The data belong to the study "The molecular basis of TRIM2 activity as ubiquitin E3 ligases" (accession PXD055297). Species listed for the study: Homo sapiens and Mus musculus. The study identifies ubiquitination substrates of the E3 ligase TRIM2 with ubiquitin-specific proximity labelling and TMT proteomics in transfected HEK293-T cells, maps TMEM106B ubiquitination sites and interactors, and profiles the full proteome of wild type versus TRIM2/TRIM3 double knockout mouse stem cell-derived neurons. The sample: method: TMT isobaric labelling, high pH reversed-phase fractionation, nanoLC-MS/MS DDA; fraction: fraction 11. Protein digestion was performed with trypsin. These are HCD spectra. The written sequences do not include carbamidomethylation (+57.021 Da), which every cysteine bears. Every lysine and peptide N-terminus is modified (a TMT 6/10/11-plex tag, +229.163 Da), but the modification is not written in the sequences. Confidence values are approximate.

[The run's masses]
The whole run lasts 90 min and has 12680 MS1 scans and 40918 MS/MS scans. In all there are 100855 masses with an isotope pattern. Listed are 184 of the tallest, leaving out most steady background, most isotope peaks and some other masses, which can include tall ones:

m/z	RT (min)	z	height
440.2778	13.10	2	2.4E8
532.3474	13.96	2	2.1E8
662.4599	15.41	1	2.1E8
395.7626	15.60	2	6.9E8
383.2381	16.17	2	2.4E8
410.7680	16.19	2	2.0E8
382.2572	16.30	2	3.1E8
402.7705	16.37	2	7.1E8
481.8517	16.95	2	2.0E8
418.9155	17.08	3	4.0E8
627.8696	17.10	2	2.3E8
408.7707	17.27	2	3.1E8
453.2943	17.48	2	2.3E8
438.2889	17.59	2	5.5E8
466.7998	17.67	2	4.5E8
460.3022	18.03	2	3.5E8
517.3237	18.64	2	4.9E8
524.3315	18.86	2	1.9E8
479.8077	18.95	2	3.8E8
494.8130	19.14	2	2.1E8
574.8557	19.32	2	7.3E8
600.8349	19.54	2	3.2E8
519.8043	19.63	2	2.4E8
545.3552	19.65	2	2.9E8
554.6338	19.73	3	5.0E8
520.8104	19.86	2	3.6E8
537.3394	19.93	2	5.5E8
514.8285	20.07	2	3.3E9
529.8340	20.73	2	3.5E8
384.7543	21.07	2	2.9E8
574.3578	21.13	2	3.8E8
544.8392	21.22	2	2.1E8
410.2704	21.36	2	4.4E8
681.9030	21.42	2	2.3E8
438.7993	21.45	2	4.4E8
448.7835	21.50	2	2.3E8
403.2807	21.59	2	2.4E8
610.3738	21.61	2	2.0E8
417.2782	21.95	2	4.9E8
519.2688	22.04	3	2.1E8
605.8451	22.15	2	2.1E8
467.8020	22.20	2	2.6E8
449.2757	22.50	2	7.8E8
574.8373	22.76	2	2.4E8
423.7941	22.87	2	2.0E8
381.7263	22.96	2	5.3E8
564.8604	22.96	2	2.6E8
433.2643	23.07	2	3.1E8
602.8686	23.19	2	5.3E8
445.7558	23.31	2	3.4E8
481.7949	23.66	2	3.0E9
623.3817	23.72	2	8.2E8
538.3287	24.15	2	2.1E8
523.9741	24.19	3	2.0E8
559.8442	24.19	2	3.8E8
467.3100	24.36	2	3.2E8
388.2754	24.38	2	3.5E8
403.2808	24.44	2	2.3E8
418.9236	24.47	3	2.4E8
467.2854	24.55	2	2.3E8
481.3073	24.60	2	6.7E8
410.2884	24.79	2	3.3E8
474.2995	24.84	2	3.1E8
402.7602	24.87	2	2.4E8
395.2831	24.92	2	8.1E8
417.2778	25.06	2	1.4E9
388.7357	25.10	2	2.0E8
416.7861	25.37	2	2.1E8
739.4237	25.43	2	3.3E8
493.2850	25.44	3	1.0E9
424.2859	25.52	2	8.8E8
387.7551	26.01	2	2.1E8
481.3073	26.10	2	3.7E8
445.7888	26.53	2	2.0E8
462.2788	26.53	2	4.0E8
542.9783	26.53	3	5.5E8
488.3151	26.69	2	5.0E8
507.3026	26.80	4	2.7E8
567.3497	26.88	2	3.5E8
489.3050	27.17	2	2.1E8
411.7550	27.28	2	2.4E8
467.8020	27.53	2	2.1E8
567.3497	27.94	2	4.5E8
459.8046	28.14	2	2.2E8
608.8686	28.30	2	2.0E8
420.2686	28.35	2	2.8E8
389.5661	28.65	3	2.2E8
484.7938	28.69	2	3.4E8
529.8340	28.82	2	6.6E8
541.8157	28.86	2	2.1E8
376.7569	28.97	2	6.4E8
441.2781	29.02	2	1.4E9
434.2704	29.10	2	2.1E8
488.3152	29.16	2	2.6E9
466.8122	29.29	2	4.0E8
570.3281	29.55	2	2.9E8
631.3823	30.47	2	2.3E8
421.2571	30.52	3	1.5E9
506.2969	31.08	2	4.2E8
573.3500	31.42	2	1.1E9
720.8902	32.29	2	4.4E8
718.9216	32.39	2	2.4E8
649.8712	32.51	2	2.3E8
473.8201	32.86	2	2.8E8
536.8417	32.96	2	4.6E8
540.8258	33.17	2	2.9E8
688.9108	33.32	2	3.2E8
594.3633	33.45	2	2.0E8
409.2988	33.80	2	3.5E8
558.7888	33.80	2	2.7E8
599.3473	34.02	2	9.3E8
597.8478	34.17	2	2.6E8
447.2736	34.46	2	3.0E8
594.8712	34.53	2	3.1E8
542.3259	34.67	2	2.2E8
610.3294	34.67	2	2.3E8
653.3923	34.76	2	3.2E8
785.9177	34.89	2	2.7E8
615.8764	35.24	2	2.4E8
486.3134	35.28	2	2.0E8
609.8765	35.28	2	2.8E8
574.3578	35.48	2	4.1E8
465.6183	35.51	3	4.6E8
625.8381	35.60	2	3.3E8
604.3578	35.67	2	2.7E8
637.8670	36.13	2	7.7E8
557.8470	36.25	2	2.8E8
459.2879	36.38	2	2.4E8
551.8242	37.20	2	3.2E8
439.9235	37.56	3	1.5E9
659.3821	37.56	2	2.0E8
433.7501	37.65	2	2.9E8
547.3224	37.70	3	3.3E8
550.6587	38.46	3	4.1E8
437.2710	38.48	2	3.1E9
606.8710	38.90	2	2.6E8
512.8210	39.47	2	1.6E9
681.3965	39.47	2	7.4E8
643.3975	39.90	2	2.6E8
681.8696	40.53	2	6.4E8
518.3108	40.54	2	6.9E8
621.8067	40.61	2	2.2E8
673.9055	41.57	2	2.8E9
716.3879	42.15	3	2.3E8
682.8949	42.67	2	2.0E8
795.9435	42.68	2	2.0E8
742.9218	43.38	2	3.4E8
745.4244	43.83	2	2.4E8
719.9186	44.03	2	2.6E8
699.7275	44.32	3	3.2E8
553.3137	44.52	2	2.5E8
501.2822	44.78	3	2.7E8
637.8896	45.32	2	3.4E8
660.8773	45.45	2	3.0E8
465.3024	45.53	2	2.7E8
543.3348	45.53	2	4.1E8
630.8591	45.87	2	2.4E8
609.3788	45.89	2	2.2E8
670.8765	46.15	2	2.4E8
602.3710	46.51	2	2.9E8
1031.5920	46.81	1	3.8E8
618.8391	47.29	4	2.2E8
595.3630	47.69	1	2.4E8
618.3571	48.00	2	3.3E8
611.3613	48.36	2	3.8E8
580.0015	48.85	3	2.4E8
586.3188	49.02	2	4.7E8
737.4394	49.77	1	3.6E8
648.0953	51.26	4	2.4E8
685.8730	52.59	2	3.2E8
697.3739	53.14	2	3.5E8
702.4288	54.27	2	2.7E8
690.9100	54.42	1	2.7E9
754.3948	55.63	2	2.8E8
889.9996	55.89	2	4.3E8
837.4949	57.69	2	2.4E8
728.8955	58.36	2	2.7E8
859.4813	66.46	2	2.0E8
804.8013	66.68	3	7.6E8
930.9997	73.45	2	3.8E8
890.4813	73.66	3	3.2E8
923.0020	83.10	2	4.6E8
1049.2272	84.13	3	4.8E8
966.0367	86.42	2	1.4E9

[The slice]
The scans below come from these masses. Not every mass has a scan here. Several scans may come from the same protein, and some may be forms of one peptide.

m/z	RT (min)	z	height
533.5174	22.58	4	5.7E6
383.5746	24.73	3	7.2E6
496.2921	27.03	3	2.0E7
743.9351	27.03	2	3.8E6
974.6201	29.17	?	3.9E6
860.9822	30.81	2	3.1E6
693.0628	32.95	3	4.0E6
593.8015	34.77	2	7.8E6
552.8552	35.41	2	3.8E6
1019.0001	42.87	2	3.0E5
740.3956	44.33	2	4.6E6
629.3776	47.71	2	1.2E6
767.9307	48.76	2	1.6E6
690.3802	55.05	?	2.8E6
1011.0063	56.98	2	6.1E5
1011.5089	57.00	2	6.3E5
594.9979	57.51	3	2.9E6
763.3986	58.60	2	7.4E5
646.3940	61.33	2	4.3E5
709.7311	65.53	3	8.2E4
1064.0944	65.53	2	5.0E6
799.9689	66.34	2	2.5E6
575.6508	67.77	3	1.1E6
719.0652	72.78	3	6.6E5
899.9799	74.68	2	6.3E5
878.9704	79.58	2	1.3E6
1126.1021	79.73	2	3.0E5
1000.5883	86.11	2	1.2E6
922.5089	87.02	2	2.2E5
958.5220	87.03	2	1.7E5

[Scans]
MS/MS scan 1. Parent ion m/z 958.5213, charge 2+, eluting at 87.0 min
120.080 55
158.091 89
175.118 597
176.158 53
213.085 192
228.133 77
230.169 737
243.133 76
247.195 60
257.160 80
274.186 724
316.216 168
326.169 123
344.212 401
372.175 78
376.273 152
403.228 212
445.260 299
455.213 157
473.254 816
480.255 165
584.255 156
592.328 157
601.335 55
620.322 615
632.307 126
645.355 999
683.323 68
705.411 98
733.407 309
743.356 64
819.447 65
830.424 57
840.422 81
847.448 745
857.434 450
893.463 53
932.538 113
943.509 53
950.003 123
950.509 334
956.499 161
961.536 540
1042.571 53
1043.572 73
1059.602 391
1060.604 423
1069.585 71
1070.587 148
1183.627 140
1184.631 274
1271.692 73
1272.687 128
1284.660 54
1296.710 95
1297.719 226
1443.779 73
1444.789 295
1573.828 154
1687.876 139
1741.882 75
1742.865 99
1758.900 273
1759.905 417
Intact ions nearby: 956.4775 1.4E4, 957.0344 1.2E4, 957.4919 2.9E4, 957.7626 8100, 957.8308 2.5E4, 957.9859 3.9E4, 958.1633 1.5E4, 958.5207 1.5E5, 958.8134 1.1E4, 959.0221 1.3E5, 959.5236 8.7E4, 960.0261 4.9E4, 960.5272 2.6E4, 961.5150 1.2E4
Marked peaks: 175.12 y1 +R | 274.19 y2 +V | 403.23 y3 +E | 645.36 y5 +IE | 857.43 y7 +PD | 956.50 y8 +V | 1069.59 y9 +L | 1183.63 y10 +N | 1296.71 y11 +L | 1443.78 y12 +F | 344.21 b1 +N | 473.25 b2 +E | 620.32 b3 +F | 733.41 b4 +L | 847.45 b5 +N | 1059.60 b7 +LV | 158.09 y1-NH3 | 257.16 y2-NH3 | 743.36 y6-NH3 | 830.42 b5-NH3 | 943.51 b6-NH3 | 1042.57 b7-NH3 | 316.22 a1 | 445.26 a2 | 705.41 a4 | 950.00 prec-NH3²⁺ | 213.09 internal PD | 228.13 internal LN | 243.13 internal IE | 326.17 internal PDI | 372.18 internal IEE | 455.21 internal PDIE | 584.26 internal PDIEE | 683.32 internal PDIEEV | 120.08 Imm-F | 230.17 cleaved tag | 1060.60 b7 isotope
Ranking:
#1 NEFLNLVPDIEEVR (confidence 99%)

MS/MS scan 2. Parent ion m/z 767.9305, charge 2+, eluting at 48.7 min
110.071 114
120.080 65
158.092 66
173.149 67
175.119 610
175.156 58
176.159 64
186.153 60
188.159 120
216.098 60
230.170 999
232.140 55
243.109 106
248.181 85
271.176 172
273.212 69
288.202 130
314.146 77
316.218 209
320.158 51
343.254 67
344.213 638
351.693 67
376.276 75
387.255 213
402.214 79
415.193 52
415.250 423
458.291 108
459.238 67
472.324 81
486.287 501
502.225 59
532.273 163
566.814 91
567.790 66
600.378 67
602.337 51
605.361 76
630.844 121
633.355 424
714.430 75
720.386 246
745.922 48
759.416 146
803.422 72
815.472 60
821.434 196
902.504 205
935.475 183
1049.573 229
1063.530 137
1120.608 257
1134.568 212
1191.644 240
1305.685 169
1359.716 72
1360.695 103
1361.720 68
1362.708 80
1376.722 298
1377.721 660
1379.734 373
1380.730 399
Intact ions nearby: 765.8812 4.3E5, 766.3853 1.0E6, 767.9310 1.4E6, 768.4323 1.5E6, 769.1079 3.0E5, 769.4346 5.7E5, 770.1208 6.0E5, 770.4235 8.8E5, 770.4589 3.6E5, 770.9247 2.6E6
Marked peaks: 175.12 y1 +R | 288.20 y2 +I | 472.32 y4 +AI | 600.38 y5 +Q | 714.43 y6 +N | 815.47 y7 +T | 902.50 y8 +S | 1049.57 y9 +F | 1120.61 y10 +A | 1191.64 y11 +A | 344.21 b1 +N | 415.25 b2 +A | 486.29 b3 +A | 633.36 b4 +F | 720.39 b5 +S | 821.43 b6 +T | 935.48 b7 +N | 1063.53 b8 +Q | 1134.57 b9 +A | 158.09 y1-NH3 | 271.18 y2-NH3 | 803.42 b6-H2O | 316.22 a1 | 387.26 a2 | 458.29 a3 | 605.36 a4 | 759.42 prec-NH3²⁺ | 216.10 internal TN | 243.11 internal NQ | 314.15 internal NQA | 415.19 internal TNQA | 120.08 Imm-F | 230.17 cleaved tag
Ranking:
#1 NAAFSTNQAIIR (confidence 99%)

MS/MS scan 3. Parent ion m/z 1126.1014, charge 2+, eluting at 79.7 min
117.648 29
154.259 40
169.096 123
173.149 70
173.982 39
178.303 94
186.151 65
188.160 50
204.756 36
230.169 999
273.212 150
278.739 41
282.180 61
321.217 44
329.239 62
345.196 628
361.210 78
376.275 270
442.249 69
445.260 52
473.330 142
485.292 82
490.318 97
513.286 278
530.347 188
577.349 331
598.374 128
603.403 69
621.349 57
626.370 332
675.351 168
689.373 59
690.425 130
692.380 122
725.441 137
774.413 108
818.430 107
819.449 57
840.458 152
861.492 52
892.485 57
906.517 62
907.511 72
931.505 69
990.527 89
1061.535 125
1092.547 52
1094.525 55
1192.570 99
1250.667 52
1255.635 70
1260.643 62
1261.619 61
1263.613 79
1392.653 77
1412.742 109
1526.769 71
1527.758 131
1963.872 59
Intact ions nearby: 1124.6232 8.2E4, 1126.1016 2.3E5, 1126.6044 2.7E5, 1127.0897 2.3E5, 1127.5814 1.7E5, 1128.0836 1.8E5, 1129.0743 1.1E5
Marked peaks: 376.28 y1 +K | 490.32 y2 +N | 603.40 y3 +L | 690.43 y4 +S | 906.52 y6 +SE | 1255.64 y8 +YW | 1526.77 y11 +N(+0.98)GV | 345.20 b1 +D | 442.25 b2 +P | 513.29 b3 +A | 626.37 b4 +I | 725.44 b5 +V | 840.46 b6 +N(+0.98) | 485.29 a3 | 598.37 a4 | 282.18 internal PAI | 230.17 cleaved tag
Ranking:
#1 DPAIVN(+0.98)GVYWSESLNK (confidence 90%)

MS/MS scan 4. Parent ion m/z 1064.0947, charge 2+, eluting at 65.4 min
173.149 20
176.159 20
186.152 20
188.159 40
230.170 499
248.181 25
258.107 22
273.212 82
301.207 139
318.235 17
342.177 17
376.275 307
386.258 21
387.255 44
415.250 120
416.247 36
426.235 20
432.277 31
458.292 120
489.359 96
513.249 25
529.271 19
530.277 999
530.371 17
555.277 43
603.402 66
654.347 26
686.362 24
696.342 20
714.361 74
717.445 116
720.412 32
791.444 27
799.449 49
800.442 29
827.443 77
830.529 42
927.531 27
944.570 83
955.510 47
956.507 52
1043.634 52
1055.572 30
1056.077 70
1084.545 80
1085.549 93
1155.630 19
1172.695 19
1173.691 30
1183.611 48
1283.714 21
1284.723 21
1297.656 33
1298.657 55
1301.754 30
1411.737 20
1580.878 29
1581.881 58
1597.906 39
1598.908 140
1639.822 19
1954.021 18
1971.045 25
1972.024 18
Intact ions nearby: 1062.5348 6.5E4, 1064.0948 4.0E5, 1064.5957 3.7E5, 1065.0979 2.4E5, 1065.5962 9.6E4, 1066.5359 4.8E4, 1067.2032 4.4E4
Marked peaks: 376.28 y1 +K | 489.36 y2 +I | 603.40 y3 +N | 717.45 y4 +N | 830.53 y5 +L | 944.57 y6 +N | 1043.63 y7 +V | 1597.91 y12 | 301.21 b1 +A | 415.25 b2 +N | 530.28 b3 +D | 714.36 b5 +PS | 827.44 b6 +L | 955.51 b7 +Q | 1084.55 b8 +E | 1183.61 b9 +V | 1297.66 b10 +N | 1283.71 y9-NH3 | 1580.88 y12-NH3 | 513.25 b3-NH3 | 273.21 a1 | 387.26 a2 | 686.36 a5 | 799.45 a6 | 1055.57 prec-NH3²⁺ | 258.11 internal QE | 342.18 internal NLN | 426.24 internal PSLQ | 555.28 internal PSLQE | 654.35 internal PSLQEV | 230.17 cleaved tag | 956.51 b7 isotope | 1056.08 prec-NH3²⁺ isotope | 1085.55 b8 isotope | 1284.72 y9-NH3 isotope
Ranking:
#1 ANDPSLQEVNLNNIK (confidence 99%)

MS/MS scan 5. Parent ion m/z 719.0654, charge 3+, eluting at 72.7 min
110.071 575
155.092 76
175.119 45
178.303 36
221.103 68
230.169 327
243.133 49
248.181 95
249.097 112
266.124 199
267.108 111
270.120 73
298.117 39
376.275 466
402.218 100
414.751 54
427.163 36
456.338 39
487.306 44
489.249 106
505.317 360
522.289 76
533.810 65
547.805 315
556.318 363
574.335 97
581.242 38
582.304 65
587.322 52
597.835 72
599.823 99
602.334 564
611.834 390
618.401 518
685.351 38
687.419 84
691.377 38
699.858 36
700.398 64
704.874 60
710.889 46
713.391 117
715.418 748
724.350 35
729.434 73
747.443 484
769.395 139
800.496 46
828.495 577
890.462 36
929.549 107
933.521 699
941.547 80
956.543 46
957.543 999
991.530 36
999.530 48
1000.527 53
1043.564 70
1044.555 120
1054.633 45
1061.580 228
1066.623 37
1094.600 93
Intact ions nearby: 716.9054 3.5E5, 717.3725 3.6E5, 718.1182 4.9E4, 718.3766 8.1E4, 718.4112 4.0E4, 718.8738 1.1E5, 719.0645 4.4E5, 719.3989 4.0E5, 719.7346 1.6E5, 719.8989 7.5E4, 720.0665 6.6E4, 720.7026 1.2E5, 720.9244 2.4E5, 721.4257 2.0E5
Marked peaks: 376.28 y1 +K | 505.32 y2 +E | 618.40 y3 +L | 747.44 y4 +E | 933.52 y5 +W | 1061.58 y6 +Q | 599.82 y7²⁺ +H | 556.32 y11³⁺ | 402.22 b2 +GD | 489.25 b3 +S | 602.33 b4 +L | 715.42 b5 +I | 828.50 b6 +L | 957.54 b7 +E | 1094.60 b8 +H | 547.81 b8²⁺ | 611.83 b9²⁺ +Q | 704.87 b10²⁺ +W | 769.40 b11²⁺ +E | 890.46 b13²⁺ +LE | 487.31 y2-H2O | 729.43 y4-H2O | 1043.56 y6-H2O | 1044.56 y6-NH3 | 522.29 y6-H2O²⁺ | 574.34 a4 | 687.42 a5 | 929.55 a7 | 713.39 prec-NH3³⁺ | 243.13 internal LE | 249.10 internal EH-H2O | 266.12 internal HQ | 267.11 internal EH | 581.24 internal EHQW | 110.07 Imm-H | 230.17 cleaved tag
Ranking:
#1 GDSLILEHQWELEK (confidence 99%)

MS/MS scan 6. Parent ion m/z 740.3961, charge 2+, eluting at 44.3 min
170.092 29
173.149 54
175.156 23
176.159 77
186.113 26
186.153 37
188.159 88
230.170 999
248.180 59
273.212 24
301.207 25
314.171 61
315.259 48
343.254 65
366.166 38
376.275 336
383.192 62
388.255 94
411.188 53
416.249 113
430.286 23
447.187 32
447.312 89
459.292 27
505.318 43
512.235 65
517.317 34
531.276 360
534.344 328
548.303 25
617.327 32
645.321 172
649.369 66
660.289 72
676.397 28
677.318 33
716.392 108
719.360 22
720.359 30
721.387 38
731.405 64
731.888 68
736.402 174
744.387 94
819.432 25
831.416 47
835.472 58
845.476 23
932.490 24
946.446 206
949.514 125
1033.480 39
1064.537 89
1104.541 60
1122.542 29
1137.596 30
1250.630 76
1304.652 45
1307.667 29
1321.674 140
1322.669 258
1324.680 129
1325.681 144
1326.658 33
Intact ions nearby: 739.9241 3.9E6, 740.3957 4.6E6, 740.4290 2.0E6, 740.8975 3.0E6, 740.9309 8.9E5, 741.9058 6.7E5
Marked peaks: 376.28 y1 +K | 447.31 y2 +A | 534.34 y3 +S | 649.37 y4 +D | 736.40 y5 +S | 835.47 y6 +V | 949.51 y7 +N | 1064.54 y8 +D | 416.25 b1 +W | 531.28 b2 +D | 645.32 b3 +N | 744.39 b4 +V | 831.42 b5 +S | 946.45 b6 +D | 1033.48 b7 +S | 430.29 y2-NH3 | 517.32 y3-NH3 | 932.49 y7-NH3 | 388.26 a1 | 617.33 a3 | 716.39 a4 | 731.89 prec-NH3²⁺ | 230.17 cleaved tag
Ranking:
#1 WDNVSDSAK (confidence 99%)

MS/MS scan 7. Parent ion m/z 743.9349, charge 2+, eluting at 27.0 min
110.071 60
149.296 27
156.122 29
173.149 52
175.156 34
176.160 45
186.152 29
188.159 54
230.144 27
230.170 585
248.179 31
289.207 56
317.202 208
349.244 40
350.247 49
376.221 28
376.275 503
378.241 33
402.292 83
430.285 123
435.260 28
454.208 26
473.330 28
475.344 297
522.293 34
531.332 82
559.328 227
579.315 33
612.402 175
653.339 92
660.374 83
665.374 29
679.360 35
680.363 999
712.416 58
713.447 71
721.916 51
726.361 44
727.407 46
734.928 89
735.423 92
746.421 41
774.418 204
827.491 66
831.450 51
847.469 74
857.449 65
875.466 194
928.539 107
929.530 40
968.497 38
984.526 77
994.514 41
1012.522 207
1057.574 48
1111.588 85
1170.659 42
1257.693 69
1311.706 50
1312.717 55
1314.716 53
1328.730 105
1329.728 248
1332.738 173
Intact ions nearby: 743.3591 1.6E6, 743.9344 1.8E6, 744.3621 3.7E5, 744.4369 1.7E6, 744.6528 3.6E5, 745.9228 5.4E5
Marked peaks: 376.28 y1 +K | 475.34 y2 +V | 612.40 y3 +H | 713.45 y4 +T | 827.49 y5 +N | 928.54 y6 +T | 1057.57 y7 +E | 1170.66 y8 +L | 317.20 b1 +S | 430.29 b2 +L | 559.33 b3 +E | 660.37 b4 +T | 774.42 b5 +N | 875.47 b6 +T | 1012.52 b7 +H | 1111.59 b8 +V | 857.45 b6-H2O | 994.51 b7-H2O | 289.21 a1 | 402.29 a2 | 531.33 a3 | 746.42 a5 | 847.47 a6 | 984.53 a7 | 734.93 prec-H2O²⁺ | 735.42 prec-NH3²⁺ | 110.07 Imm-H | 230.17 cleaved tag
Ranking:
#1 SLETNTHVK (confidence 99%)

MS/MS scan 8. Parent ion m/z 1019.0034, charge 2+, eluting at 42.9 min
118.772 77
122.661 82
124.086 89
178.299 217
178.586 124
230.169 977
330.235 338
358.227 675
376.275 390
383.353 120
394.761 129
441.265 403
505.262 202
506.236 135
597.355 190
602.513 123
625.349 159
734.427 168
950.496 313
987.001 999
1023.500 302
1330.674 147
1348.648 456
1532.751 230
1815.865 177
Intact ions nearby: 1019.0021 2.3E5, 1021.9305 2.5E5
Marked peaks: 376.28 y1 +K | 734.43 y4 +QTE | 950.50 y6 +SE | 1348.65 y9 +PWD | 1532.75 y11 +PS | 358.23 b1 +Q | 505.26 b2 +M(+15.99) | 441.27 b2-CH4SO | 625.35 b4-CH4SO | 1023.50 b7-CH4SO | 330.24 a1 | 987.00 prec-CH4SO²⁺ | 230.17 cleaved tag
Ranking:
#1 QM(+15.99)PSPWDSEQTEK (confidence 99%)

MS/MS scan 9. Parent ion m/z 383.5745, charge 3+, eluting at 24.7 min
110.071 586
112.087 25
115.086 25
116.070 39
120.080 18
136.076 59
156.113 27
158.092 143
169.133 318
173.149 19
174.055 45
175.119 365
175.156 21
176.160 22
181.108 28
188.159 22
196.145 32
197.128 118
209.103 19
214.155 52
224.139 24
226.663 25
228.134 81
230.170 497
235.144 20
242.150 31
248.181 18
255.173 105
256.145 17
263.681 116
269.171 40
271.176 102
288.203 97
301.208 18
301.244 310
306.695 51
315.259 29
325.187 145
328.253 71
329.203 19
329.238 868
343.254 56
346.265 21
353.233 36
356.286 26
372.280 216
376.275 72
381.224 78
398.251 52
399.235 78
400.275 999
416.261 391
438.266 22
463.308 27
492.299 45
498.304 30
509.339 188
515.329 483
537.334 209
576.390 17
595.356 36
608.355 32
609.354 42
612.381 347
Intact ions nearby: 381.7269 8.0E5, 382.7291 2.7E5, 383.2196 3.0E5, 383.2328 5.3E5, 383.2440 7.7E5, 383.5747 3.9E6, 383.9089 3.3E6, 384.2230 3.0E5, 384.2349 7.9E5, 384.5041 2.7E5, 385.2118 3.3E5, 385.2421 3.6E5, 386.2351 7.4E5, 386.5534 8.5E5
Marked peaks: 175.12 y1 +R | 288.20 y2 +L | 416.26 y3 +Q | 515.33 y4 +V | 612.38 y5 +P | 306.70 y5²⁺ | 329.24 b1 +V | 400.28 b2 +A | 537.33 b3 +H | 269.17 b3²⁺ | 158.09 y1-NH3 | 271.18 y2-NH3 | 398.25 y3-H2O | 399.24 y3-NH3 | 498.30 y4-NH3 | 595.36 y5-NH3 | 301.24 a1 | 372.28 a2 | 509.34 a3 | 169.13 internal PV-CO | 181.11 internal AH-CO | 197.13 internal PV | 209.10 internal AH | 214.16 internal QL-CO | 228.13 internal VQ | 242.15 internal QL | 325.19 internal PVQ | 110.07 Imm-H | 112.09 Imm-R-NH3 | 230.17 cleaved tag
Ranking:
#1 VAHPVQLR (confidence 99%)

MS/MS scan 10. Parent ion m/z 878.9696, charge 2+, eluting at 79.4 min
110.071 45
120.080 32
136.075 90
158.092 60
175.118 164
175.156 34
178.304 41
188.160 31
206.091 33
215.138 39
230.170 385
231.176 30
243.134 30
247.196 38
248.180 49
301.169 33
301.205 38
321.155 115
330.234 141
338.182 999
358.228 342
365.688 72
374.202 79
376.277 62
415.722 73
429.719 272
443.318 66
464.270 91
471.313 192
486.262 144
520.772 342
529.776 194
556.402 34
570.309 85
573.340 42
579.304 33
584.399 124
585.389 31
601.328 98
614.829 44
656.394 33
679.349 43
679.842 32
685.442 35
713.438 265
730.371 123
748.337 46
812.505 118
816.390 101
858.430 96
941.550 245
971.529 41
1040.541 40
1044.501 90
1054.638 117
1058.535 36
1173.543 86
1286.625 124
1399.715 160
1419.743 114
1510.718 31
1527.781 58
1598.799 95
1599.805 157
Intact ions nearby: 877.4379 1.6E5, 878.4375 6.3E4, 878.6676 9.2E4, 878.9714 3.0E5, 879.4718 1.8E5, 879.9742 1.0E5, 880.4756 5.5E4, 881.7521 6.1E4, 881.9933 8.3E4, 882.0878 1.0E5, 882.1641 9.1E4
Marked peaks: 175.12 y1 +R | 338.18 y2 +Y | 816.39 y6 | 1044.50 y8 +VE | 1173.54 y9 +E | 1286.63 y10 +L | 1399.72 y11 +L | 358.23 b1 +Q | 471.31 b2 +L | 584.40 b3 +L | 713.44 b4 +E | 812.51 b5 +V | 941.55 b6 +E | 1054.64 b7 +L | 1419.74 b10 +YSD | 158.09 y1-NH3 | 321.16 y2-NH3 | 330.23 a1 | 443.32 a2 | 556.40 a3 | 685.44 a4 | 215.14 internal LE-CO | 243.13 internal LE | 136.08 Imm-Y | 230.17 cleaved tag
Ranking:
#1 QLLEVELYSDYR (confidence 99%)

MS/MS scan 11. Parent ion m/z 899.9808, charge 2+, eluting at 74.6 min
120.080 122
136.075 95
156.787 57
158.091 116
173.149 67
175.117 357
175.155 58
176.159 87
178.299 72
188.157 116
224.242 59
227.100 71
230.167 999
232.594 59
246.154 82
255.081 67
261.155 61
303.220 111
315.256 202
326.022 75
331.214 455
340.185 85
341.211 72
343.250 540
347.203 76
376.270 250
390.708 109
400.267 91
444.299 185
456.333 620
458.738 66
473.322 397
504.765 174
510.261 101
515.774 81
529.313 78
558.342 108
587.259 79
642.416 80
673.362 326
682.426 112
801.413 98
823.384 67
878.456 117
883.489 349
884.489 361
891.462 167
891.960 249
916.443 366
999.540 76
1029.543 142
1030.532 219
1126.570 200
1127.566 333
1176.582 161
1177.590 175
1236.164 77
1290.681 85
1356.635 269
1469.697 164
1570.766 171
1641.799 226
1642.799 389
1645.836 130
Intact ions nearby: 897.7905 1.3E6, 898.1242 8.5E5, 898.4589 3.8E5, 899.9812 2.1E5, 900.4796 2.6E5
Marked peaks: 175.12 y1 +R | 246.15 y2 +A | 347.20 y3 +T | 510.26 y4 +Y | 883.49 y7 +LFL | 1126.57 y9 +QD | 331.21 b1 +T | 444.30 b2 +I | 558.34 b3 +N | 673.36 b4 +D | 801.41 b5 +Q | 916.44 b6 +D | 1029.54 b7 +L | 1176.58 b8 +F | 158.09 y1-NH3 | 303.22 a1 | 891.46 prec-NH3²⁺ | 120.08 Imm-F | 136.08 Imm-Y | 230.17 cleaved tag | 884.49 y7 isotope | 891.96 prec-NH3²⁺ isotope | 1177.59 b8 isotope
Ranking:
#1 TINDQDLFLYTAR (confidence 99%)

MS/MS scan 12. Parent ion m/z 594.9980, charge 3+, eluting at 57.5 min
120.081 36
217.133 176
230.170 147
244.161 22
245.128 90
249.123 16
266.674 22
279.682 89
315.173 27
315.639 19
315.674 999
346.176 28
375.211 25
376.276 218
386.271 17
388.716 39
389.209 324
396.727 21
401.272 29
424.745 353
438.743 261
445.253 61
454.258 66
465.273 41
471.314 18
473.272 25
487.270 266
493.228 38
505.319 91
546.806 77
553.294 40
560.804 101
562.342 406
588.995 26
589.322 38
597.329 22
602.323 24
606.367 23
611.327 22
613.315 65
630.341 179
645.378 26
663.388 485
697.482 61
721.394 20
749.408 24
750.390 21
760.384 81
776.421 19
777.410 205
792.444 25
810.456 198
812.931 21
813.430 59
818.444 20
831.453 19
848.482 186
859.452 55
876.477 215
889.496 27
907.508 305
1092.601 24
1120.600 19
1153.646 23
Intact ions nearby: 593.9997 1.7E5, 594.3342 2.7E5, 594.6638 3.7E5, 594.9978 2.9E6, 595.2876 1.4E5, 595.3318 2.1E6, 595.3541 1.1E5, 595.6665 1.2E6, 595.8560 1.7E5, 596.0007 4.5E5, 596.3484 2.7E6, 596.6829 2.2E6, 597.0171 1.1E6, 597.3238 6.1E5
Marked peaks: 376.28 y1 +K | 505.32 y2 +E | 562.34 y3 +G | 663.39 y4 +T | 810.46 y5 +F | 907.51 y6 +P | 454.26 y6²⁺ | 1153.65 y8 +FV | 386.27 b1 +R | 630.34 b3 +ED | 315.67 b3²⁺ | 777.41 b4 +F | 389.21 b4²⁺ | 876.48 b5 +V | 438.74 b5²⁺ | 487.27 b6²⁺ +P | 1120.60 b7 +F | 560.80 b7²⁺ | 611.33 b8²⁺ +T | 645.38 y4-H2O | 792.44 y5-H2O | 396.73 y5-H2O²⁺ | 889.50 y6-H2O | 445.25 y6-H2O²⁺ | 613.32 b3-NH3 | 760.38 b4-NH3 | 859.45 b5-NH3 | 602.32 b8-H2O²⁺ | 848.48 a5 | 1092.60 a7 | 589.00 prec-H2O³⁺ | 589.32 prec-NH3³⁺ | 217.13 internal PF-CO | 245.13 internal PF | 249.12 internal FT | 346.18 internal PFT | 120.08 Imm-F | 230.17 cleaved tag
Ranking:
#1 REDFVPFTGEK (confidence 99%)

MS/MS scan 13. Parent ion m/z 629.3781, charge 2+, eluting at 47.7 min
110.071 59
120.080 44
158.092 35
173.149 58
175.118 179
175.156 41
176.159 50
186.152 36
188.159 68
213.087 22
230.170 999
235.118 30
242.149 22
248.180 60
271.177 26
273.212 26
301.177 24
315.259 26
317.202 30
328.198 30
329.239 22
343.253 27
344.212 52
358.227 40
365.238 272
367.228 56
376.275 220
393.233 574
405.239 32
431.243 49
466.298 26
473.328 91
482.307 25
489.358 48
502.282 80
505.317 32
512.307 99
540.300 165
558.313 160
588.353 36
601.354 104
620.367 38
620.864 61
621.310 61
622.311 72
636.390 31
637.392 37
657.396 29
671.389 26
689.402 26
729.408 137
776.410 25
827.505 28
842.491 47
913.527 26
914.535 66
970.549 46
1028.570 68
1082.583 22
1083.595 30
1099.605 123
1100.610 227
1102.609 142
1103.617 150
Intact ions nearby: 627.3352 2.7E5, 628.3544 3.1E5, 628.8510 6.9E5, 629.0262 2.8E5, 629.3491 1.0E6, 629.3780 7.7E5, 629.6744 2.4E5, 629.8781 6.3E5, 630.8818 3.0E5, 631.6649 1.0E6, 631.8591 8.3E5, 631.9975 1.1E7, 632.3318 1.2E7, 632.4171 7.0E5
Marked peaks: 175.12 y1 +R | 657.40 y6 | 827.51 y8 +AV | 914.54 y9 +S | 344.21 b1 +N | 431.24 b2 +S | 502.28 b3 +A | 601.35 b4 +V | 729.41 b5 +Q | 842.49 b6 +L | 913.53 b7 +A | 970.55 b8 +G | 158.09 y1-NH3 | 271.18 y2-NH3 | 328.20 y3-NH3 | 620.37 prec-H2O²⁺ | 620.86 prec-NH3²⁺ | 230.17 cleaved tag
Ranking:
#1 NSAVQLAGLR (confidence 99%)

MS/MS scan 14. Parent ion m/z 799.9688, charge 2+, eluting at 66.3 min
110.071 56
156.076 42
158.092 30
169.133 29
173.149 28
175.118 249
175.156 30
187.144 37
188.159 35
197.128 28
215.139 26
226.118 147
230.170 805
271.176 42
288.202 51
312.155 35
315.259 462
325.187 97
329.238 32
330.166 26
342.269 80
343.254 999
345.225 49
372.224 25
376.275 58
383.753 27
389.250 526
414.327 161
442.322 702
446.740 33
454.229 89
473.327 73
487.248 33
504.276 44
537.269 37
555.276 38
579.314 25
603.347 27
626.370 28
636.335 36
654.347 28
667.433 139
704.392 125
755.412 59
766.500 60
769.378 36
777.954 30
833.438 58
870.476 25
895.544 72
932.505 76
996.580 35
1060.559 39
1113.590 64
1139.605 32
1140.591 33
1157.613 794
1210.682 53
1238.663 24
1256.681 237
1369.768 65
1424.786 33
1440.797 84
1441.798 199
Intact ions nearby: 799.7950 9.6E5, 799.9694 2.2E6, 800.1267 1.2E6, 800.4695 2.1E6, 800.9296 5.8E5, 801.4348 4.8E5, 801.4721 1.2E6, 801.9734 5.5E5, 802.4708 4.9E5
Marked peaks: 175.12 y1 +R | 288.20 y2 +L | 389.25 y3 +T | 504.28 y4 +D | 603.35 y5 +V | 704.39 y6 +T | 833.44 y7 +E | 932.51 y8 +V | 1060.56 y9 +Q | 1157.61 y10 +P | 579.31 y10²⁺ | 1256.68 y11 +V | 343.25 b1 +I | 442.32 b2 +V | 667.43 b4 +PQ | 766.50 b5 +V | 895.54 b6 +E | 1210.68 b9 +TVD | 158.09 y1-NH3 | 271.18 y2-NH3 | 372.22 y3-NH3 | 487.25 y4-NH3 | 1139.61 y10-H2O | 1140.59 y10-NH3 | 1238.66 y11-H2O | 315.26 a1 | 414.33 a2 | 169.13 internal VP-CO | 187.14 internal TL-CO | 197.13 internal VP | 215.14 internal TL | 226.12 internal PQ | 312.16 internal VET-H2O | 325.19 internal VPQ | 330.17 internal VET | 454.23 internal PQVE | 555.28 internal PQVET | 654.35 internal PQVETV | 230.17 cleaved tag
Ranking:
#1 IVPQVETVDTLR (confidence 99%)

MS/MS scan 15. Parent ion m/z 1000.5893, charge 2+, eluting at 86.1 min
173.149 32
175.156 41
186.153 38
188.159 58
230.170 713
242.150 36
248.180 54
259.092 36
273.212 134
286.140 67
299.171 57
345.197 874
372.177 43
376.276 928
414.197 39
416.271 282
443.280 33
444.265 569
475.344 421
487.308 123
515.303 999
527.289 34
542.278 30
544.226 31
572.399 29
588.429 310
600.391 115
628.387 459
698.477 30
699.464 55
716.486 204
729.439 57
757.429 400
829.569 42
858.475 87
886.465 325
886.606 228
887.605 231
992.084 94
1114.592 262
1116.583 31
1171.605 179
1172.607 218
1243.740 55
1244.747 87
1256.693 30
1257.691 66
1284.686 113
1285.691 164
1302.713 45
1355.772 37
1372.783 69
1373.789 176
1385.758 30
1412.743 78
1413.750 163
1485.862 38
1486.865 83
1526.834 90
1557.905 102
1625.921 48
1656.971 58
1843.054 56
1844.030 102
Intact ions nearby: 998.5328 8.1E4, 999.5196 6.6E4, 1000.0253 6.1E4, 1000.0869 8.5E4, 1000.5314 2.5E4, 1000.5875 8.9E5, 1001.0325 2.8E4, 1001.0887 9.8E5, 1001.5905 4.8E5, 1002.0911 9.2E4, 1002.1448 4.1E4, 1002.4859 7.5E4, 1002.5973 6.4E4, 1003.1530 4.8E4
Marked peaks: 376.28 y1 +K | 475.34 y2 +V | 588.43 y3 +L | 716.49 y4 +Q | 829.57 y5 +L | 1243.74 y9 | 1372.78 y10 +E | 1485.86 y11 +I | 345.20 b1 +D | 444.27 b2 +V | 515.30 b3 +A | 628.39 b4 +I | 757.43 b5 +E | 886.47 b6 +E | 1114.59 b8 +ID | 1171.61 b9 +G | 1284.69 b10 +L | 1412.74 b11 +Q | 698.48 y4-H2O | 699.46 y4-NH3 | 1355.77 y10-NH3 | 416.27 a2 | 487.31 a3 | 600.39 a4 | 858.48 a6 | 1256.69 a10 | 242.15 internal LQ | 259.09 internal EE | 286.14 internal IDG | 299.17 internal GLQ | 372.18 internal IEE | 414.20 internal DGLQ | 230.17 cleaved tag | 1172.61 b9 isotope | 1285.69 b10 isotope
Ranking:
#1 DVAIEEIDGLQLVK (confidence 99%)

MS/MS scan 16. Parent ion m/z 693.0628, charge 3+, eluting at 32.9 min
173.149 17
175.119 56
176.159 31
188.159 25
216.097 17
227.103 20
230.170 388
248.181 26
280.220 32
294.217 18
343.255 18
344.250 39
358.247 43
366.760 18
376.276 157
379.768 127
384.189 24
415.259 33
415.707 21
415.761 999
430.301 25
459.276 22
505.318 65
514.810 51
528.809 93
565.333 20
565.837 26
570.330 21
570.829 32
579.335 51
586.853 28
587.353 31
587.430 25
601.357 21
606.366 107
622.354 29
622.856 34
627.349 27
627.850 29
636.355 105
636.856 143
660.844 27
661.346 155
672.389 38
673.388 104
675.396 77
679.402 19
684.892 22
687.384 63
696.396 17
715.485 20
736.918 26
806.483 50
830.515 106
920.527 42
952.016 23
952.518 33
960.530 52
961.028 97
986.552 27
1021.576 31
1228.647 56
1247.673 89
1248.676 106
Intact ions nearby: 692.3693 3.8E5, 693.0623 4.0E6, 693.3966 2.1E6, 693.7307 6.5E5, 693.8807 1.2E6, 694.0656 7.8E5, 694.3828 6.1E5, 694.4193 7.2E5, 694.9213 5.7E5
Marked peaks: 376.28 y1 +K | 505.32 y2 +E | 606.37 y3 +T | 806.48 y5 +LS | 920.53 y6 +N | 1021.58 y7 +T | 1247.67 y9 +PE | 587.43 b1 +K | 294.22 b1²⁺ | 715.49 b2 +Q | 358.25 b2²⁺ | 830.52 b3 +D | 415.76 b3²⁺ | 528.81 b5²⁺ +PE | 579.34 b6²⁺ +T | 636.36 b7²⁺ +N | 570.33 b6-H2O²⁺ | 627.35 b7-H2O²⁺ | 687.38 prec-NH3³⁺ | 216.10 internal TN | 227.10 internal PE | 230.17 cleaved tag | 627.85 b7-H2O²⁺ isotope | 636.86 b7²⁺ isotope | 1248.68 y9 isotope
Ranking:
#1 KQDPETNLSTEK (confidence 99%)

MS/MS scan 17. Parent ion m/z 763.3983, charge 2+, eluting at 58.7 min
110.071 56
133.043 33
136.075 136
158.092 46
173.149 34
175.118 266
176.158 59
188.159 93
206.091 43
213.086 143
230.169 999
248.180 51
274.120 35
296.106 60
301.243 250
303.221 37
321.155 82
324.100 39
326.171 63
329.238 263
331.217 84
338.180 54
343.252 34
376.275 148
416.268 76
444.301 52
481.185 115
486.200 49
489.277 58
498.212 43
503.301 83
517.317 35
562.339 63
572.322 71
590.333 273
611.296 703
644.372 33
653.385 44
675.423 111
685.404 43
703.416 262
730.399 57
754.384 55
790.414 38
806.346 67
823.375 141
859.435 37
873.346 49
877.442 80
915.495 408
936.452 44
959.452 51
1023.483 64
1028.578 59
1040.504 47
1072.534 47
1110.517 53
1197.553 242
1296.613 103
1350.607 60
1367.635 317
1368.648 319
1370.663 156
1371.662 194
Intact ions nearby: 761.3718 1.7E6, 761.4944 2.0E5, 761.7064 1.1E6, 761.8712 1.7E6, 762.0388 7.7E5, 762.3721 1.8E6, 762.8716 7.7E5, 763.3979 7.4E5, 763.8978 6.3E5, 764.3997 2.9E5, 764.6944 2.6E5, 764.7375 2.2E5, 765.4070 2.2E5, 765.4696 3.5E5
Marked peaks: 175.12 y1 +R | 338.18 y2 +Y | 498.21 y3 +C | 611.30 y4 +I | 823.38 y6 +PD | 936.45 y7 +L | 1023.48 y8 +S | 1110.52 y9 +S | 1197.55 y10 +S | 329.24 b1 +V | 416.27 b2 +S | 503.30 b3 +S | 590.33 b4 +S | 703.42 b5 +L | 915.50 b7 +PD | 1028.58 b8 +I | 158.09 y1-NH3 | 321.16 y2-NH3 | 481.19 y3-NH3 | 806.35 y6-NH3 | 572.32 b4-H2O | 685.40 b5-H2O | 301.24 a1 | 562.34 a4 | 675.42 a5 | 754.38 prec-H2O²⁺ | 213.09 internal PD | 274.12 internal IC | 296.11 internal CY-CO | 324.10 internal CY | 326.17 internal LPD | 486.20 internal PDIC | 133.04 Imm-C(cam) | 136.08 Imm-Y | 230.17 cleaved tag
Ranking:
#1 VSSSLPDICYR (confidence 99%)

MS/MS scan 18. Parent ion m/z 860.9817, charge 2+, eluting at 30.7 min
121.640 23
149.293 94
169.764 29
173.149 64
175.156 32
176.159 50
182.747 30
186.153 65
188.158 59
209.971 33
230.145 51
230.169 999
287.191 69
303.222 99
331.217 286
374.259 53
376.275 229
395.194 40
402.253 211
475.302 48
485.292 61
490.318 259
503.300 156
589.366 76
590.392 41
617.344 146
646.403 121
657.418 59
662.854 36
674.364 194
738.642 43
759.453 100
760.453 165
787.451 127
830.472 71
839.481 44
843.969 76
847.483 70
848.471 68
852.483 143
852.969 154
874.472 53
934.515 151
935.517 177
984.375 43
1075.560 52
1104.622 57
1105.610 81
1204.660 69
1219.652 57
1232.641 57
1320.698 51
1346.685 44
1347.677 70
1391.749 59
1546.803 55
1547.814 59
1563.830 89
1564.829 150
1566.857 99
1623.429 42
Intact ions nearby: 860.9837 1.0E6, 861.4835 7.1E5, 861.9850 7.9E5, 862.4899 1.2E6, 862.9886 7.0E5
Marked peaks: 376.28 y1 +K | 490.32 y2 +N | 646.40 y4 +GV | 760.45 y5 +N | 847.48 y6 +S | 934.52 y7 +S | 1104.62 y9 +GI | 331.22 b1 +T | 402.25 b2 +A | 503.30 b3 +T | 617.34 b4 +N | 674.36 b5 +G | 787.45 b6 +I | 874.47 b7 +S | 1075.56 b9 +SN | 485.29 b3-H2O | 303.22 a1 | 374.26 a2 | 475.30 a3 | 759.45 a6 | 230.17 cleaved tag | 935.52 y7 isotope
Ranking:
#1 TATNGISSNGVNK (confidence 99%)

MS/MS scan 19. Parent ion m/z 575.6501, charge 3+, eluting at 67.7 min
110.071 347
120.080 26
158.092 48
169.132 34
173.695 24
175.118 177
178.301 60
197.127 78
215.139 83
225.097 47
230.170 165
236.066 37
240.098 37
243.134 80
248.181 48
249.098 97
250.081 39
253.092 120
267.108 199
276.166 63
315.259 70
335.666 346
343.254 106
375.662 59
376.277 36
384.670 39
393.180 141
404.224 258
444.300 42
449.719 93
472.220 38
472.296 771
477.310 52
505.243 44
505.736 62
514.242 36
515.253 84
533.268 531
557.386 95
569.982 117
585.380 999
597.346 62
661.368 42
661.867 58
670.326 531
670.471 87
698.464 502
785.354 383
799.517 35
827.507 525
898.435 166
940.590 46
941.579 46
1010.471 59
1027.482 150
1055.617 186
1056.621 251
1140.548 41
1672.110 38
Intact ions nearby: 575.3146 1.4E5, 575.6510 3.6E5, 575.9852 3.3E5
Marked peaks: 175.12 y1 +R | 276.17 y2 +T | 404.22 y3 +Q | 533.27 y4 +E | 670.33 y5 +H | 335.67 y5²⁺ | 785.35 y6 +D | 393.18 y6²⁺ | 898.44 y7 +L | 449.72 y7²⁺ | 1027.48 y8 +E | 514.24 y8²⁺ | 343.25 b1 +L | 472.30 b2 +E | 585.38 b3 +L | 698.46 b4 +L | 827.51 b5 +E | 940.59 b6 +L | 1055.62 b7 +D | 661.37 b9²⁺ +HE | 158.09 y1-NH3 | 515.25 y4-H2O | 384.67 y6-NH3²⁺ | 505.24 y8-H2O²⁺ | 315.26 a1 | 444.30 a2 | 557.39 a3 | 670.47 a4 | 799.52 a5 | 215.14 internal EL-CO | 225.10 internal DH-CO | 243.13 internal EL | 249.10 internal HE-H2O | 253.09 internal DH | 267.11 internal HE | 110.07 Imm-H | 230.17 cleaved tag | 661.87 b9²⁺ isotope
Ranking:
#1 LELLELDHEQTR (confidence 99%)

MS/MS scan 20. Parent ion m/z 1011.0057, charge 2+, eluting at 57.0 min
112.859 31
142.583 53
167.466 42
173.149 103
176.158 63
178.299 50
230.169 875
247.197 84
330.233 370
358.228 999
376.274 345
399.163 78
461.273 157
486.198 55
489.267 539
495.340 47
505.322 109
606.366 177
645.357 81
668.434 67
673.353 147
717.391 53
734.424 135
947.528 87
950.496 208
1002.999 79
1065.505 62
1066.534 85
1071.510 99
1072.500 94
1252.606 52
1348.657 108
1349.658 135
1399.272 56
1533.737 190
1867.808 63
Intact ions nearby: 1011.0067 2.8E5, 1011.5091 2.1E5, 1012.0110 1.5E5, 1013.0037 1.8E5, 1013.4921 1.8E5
Relative to scan 8, this peptide measures about 16.00 Da lighter. The peaks in common include that scan's b1, y1, y4, y6 and y9. Moved by the same mass: scan 8's b2 to 489.27.
Marked peaks: 376.27 y1 +K | 505.32 y2 +E | 606.37 y3 +T | 734.42 y4 +Q | 950.50 y6 +SE | 1348.66 y9 +PWD | 358.23 b1 +Q | 489.27 b2 +M | 673.35 b4 +PS | 1071.51 b7 +PWD | 717.39 y4-NH3 | 330.23 a1 | 461.27 a2 | 645.36 a4 | 399.16 internal PWD | 486.20 internal SPWD | 230.17 cleaved tag | 1349.66 y9 isotope
Ranking:
#1 QMPSPWDSEQTEK (confidence 99%)

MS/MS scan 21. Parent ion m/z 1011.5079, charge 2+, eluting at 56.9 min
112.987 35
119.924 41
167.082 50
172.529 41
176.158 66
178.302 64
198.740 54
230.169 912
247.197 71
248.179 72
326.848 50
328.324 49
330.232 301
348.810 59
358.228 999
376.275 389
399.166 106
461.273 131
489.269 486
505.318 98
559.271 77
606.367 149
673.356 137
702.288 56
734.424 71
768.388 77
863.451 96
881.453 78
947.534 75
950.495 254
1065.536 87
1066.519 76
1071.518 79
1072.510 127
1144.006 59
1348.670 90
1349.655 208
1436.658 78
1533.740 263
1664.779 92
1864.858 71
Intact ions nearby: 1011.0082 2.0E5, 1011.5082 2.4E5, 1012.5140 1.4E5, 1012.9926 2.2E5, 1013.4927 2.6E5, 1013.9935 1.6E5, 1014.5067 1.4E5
Marked peaks: 376.28 y1 +K | 505.32 y2 +E | 606.37 y3 +T | 734.42 y4 +Q | 950.50 y6 +SE | 1065.54 y7 +D | 1348.67 y9 +PW | 358.23 b1 +Q | 489.27 b2 +M | 673.36 b4 +PS | 1071.52 b7 +PWD | 330.23 a1 | 461.27 a2 | 399.17 internal PWD | 230.17 cleaved tag
Ranking:
#1 QMPSPWDSEQTEK isolated at M+1 (confidence 99%)

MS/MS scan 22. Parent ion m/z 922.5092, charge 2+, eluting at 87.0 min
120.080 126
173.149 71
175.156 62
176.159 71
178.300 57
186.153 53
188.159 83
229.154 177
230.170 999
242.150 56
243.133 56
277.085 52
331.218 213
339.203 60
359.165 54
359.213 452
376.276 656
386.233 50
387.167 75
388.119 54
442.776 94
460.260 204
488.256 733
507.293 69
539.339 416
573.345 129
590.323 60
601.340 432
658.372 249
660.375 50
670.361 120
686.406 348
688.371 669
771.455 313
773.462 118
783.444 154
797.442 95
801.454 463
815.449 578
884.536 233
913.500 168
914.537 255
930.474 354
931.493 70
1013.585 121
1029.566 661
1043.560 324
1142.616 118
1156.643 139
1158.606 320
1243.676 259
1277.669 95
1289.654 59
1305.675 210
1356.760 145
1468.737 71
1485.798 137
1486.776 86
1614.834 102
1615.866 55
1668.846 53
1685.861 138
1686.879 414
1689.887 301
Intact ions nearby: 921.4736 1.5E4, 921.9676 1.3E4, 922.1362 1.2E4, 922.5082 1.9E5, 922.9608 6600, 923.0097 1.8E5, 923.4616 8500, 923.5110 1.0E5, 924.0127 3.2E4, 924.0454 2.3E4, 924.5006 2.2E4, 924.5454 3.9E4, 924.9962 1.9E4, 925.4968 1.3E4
Marked peaks: 376.28 y1 +K | 539.34 y2 +Y | 686.41 y3 +F | 815.45 y4 +E | 930.47 y5 +D | 1043.56 y6 +L | 1156.64 y7 +L | 1243.68 y8 +S | 1356.76 y9 +L | 1485.80 y10 +E | 359.21 b1 +E | 488.26 b2 +E | 601.34 b3 +L | 688.37 b4 +S | 801.45 b5 +L | 914.54 b6 +L | 1029.57 b7 +D | 1158.61 b8 +E | 1305.68 b9 +F | 1468.74 b10 +Y | 797.44 y4-H2O | 670.36 b4-H2O | 783.44 b5-H2O | 331.22 a1 | 460.26 a2 | 573.35 a3 | 660.38 a4 | 773.46 a5 | 913.50 prec-H2O²⁺ | 243.13 internal EL | 120.08 Imm-F | 230.17 cleaved tag
Ranking:
#1 EELSLLDEFYK (confidence 99%)

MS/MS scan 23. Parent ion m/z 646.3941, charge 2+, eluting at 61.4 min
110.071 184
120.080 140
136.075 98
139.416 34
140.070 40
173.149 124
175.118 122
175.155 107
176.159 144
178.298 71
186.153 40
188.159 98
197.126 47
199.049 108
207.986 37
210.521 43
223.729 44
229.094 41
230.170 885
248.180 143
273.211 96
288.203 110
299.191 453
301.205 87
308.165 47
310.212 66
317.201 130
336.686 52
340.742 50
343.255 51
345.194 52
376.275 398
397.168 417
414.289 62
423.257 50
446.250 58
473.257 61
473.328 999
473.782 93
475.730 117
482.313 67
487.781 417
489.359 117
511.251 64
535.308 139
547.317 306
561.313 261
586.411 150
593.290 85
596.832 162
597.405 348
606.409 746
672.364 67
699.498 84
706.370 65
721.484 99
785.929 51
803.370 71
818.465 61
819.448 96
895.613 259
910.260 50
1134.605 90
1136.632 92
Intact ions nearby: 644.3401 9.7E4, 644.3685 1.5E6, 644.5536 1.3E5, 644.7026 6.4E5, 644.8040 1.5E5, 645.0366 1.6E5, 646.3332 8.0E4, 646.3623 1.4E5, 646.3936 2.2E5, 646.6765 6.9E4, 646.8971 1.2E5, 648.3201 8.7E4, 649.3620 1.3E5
Marked peaks: 376.28 y1 +K | 473.33 y2 +P | 586.41 y3 +L | 699.50 y4 +L | 895.61 y6 +PV | 397.17 b1 +S(+79.97) | 593.29 b3 +PV | 706.37 b4 +L | 819.45 b5 +L | 721.48 b5-H3PO4 | 597.41 prec-H3PO4²⁺ | 310.21 internal PVL | 230.17 cleaved tag
Ranking:
#1 S(+79.97)PVLLPK (confidence 99%)

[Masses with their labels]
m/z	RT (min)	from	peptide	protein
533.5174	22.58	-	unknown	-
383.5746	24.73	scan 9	VAHPVQLR	Kif1b
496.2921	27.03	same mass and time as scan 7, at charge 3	SLETNTHVK	Tmod2
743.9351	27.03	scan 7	SLETNTHVK	Tmod2
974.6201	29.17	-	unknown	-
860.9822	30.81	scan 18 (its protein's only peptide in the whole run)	TATNGISSNGVNK	Elovl4 (rests on one peptide)
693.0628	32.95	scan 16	KQDPETNLSTEK	Kif1b
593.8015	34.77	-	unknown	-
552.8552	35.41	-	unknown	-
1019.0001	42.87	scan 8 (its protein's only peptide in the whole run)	QM(+15.99)PSPWDSEQTEK	Phf12 (rests on one peptide)
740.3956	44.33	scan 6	WDNVSDSAK	Dclk1
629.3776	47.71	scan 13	NSAVQLAGLR	Armc10
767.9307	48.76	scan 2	NAAFSTNQAIIR	Armc10
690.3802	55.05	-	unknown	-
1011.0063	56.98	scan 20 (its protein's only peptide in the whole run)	QMPSPWDSEQTEK	Phf12 (rests on one peptide)
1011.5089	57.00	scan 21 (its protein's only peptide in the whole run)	QMPSPWDSEQTEK isolated at M+1	Phf12 (rests on one peptide)
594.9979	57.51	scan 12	REDFVPFTGEK	Tmod2
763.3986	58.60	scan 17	VSSSLPDICYR	Cnbp
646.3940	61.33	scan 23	S(+79.97)PVLLPK	Bicd2
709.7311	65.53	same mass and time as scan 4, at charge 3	ANDPSLQEVNLNNIK	Tmod2
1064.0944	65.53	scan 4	ANDPSLQEVNLNNIK	Tmod2
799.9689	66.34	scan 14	IVPQVETVDTLR	Map3k4
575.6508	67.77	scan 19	LELLELDHEQTR	Bicd2
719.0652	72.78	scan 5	GDSLILEHQWELEK	Kif1b
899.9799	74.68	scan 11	TINDQDLFLYTAR	Map3k4
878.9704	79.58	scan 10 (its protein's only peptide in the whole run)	QLLEVELYSDYR	Bscl2 (rests on one peptide)
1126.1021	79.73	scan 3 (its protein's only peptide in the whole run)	DPAIVN(+0.98)GVYWSESLNK	Cacna2d3 (rests on one peptide)
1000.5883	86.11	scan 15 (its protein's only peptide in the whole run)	DVAIEEIDGLQLVK	Cacna2d3 (rests on one peptide)
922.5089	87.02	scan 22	EELSLLDEFYK	Caprin1
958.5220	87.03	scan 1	NEFLNLVPDIEEVR	Kif1b

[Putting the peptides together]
- Scans 1, 5, 9 and 16: 4 peptides of Kinesin-like protein KIF1B (Kif1b, Q60575). These scans cover residues 229-240, 612-619, 1485-1498 and 1684-1697 of its 1816 residues.
- Scans 2 and 13: 2 peptides of Armadillo repeat-containing protein 10 (Armc10, Q9D0L7). These scans cover residues 87-98 and 155-164 of its 306 residues.
- Scans 3 and 15: 2 peptides of Voltage-dependent calcium channel subunit alpha-2/delta-3 (Cacna2d3, Q9Z1L5). These scans cover residues 76-89 and 182-197 of its 1091 residues.
- Scans 4, 7 and 12: 3 peptides of Tropomodulin-2 (Tmod2, Q9JKK7). These scans cover residues 83-93, 194-208 and 221-229 of its 351 residues.
- Scans 11 and 14: 2 peptides of Mitogen-activated protein kinase kinase kinase 4 (Map3k4, O08648). These scans cover residues 269-281 and 918-929 of its 1597 residues.
- Scans 19 and 23: 2 peptides of Protein bicaudal D homolog 2 (Bicd2, Q921C5). These scans cover residues 578-584 and 792-803 of its 820 residues.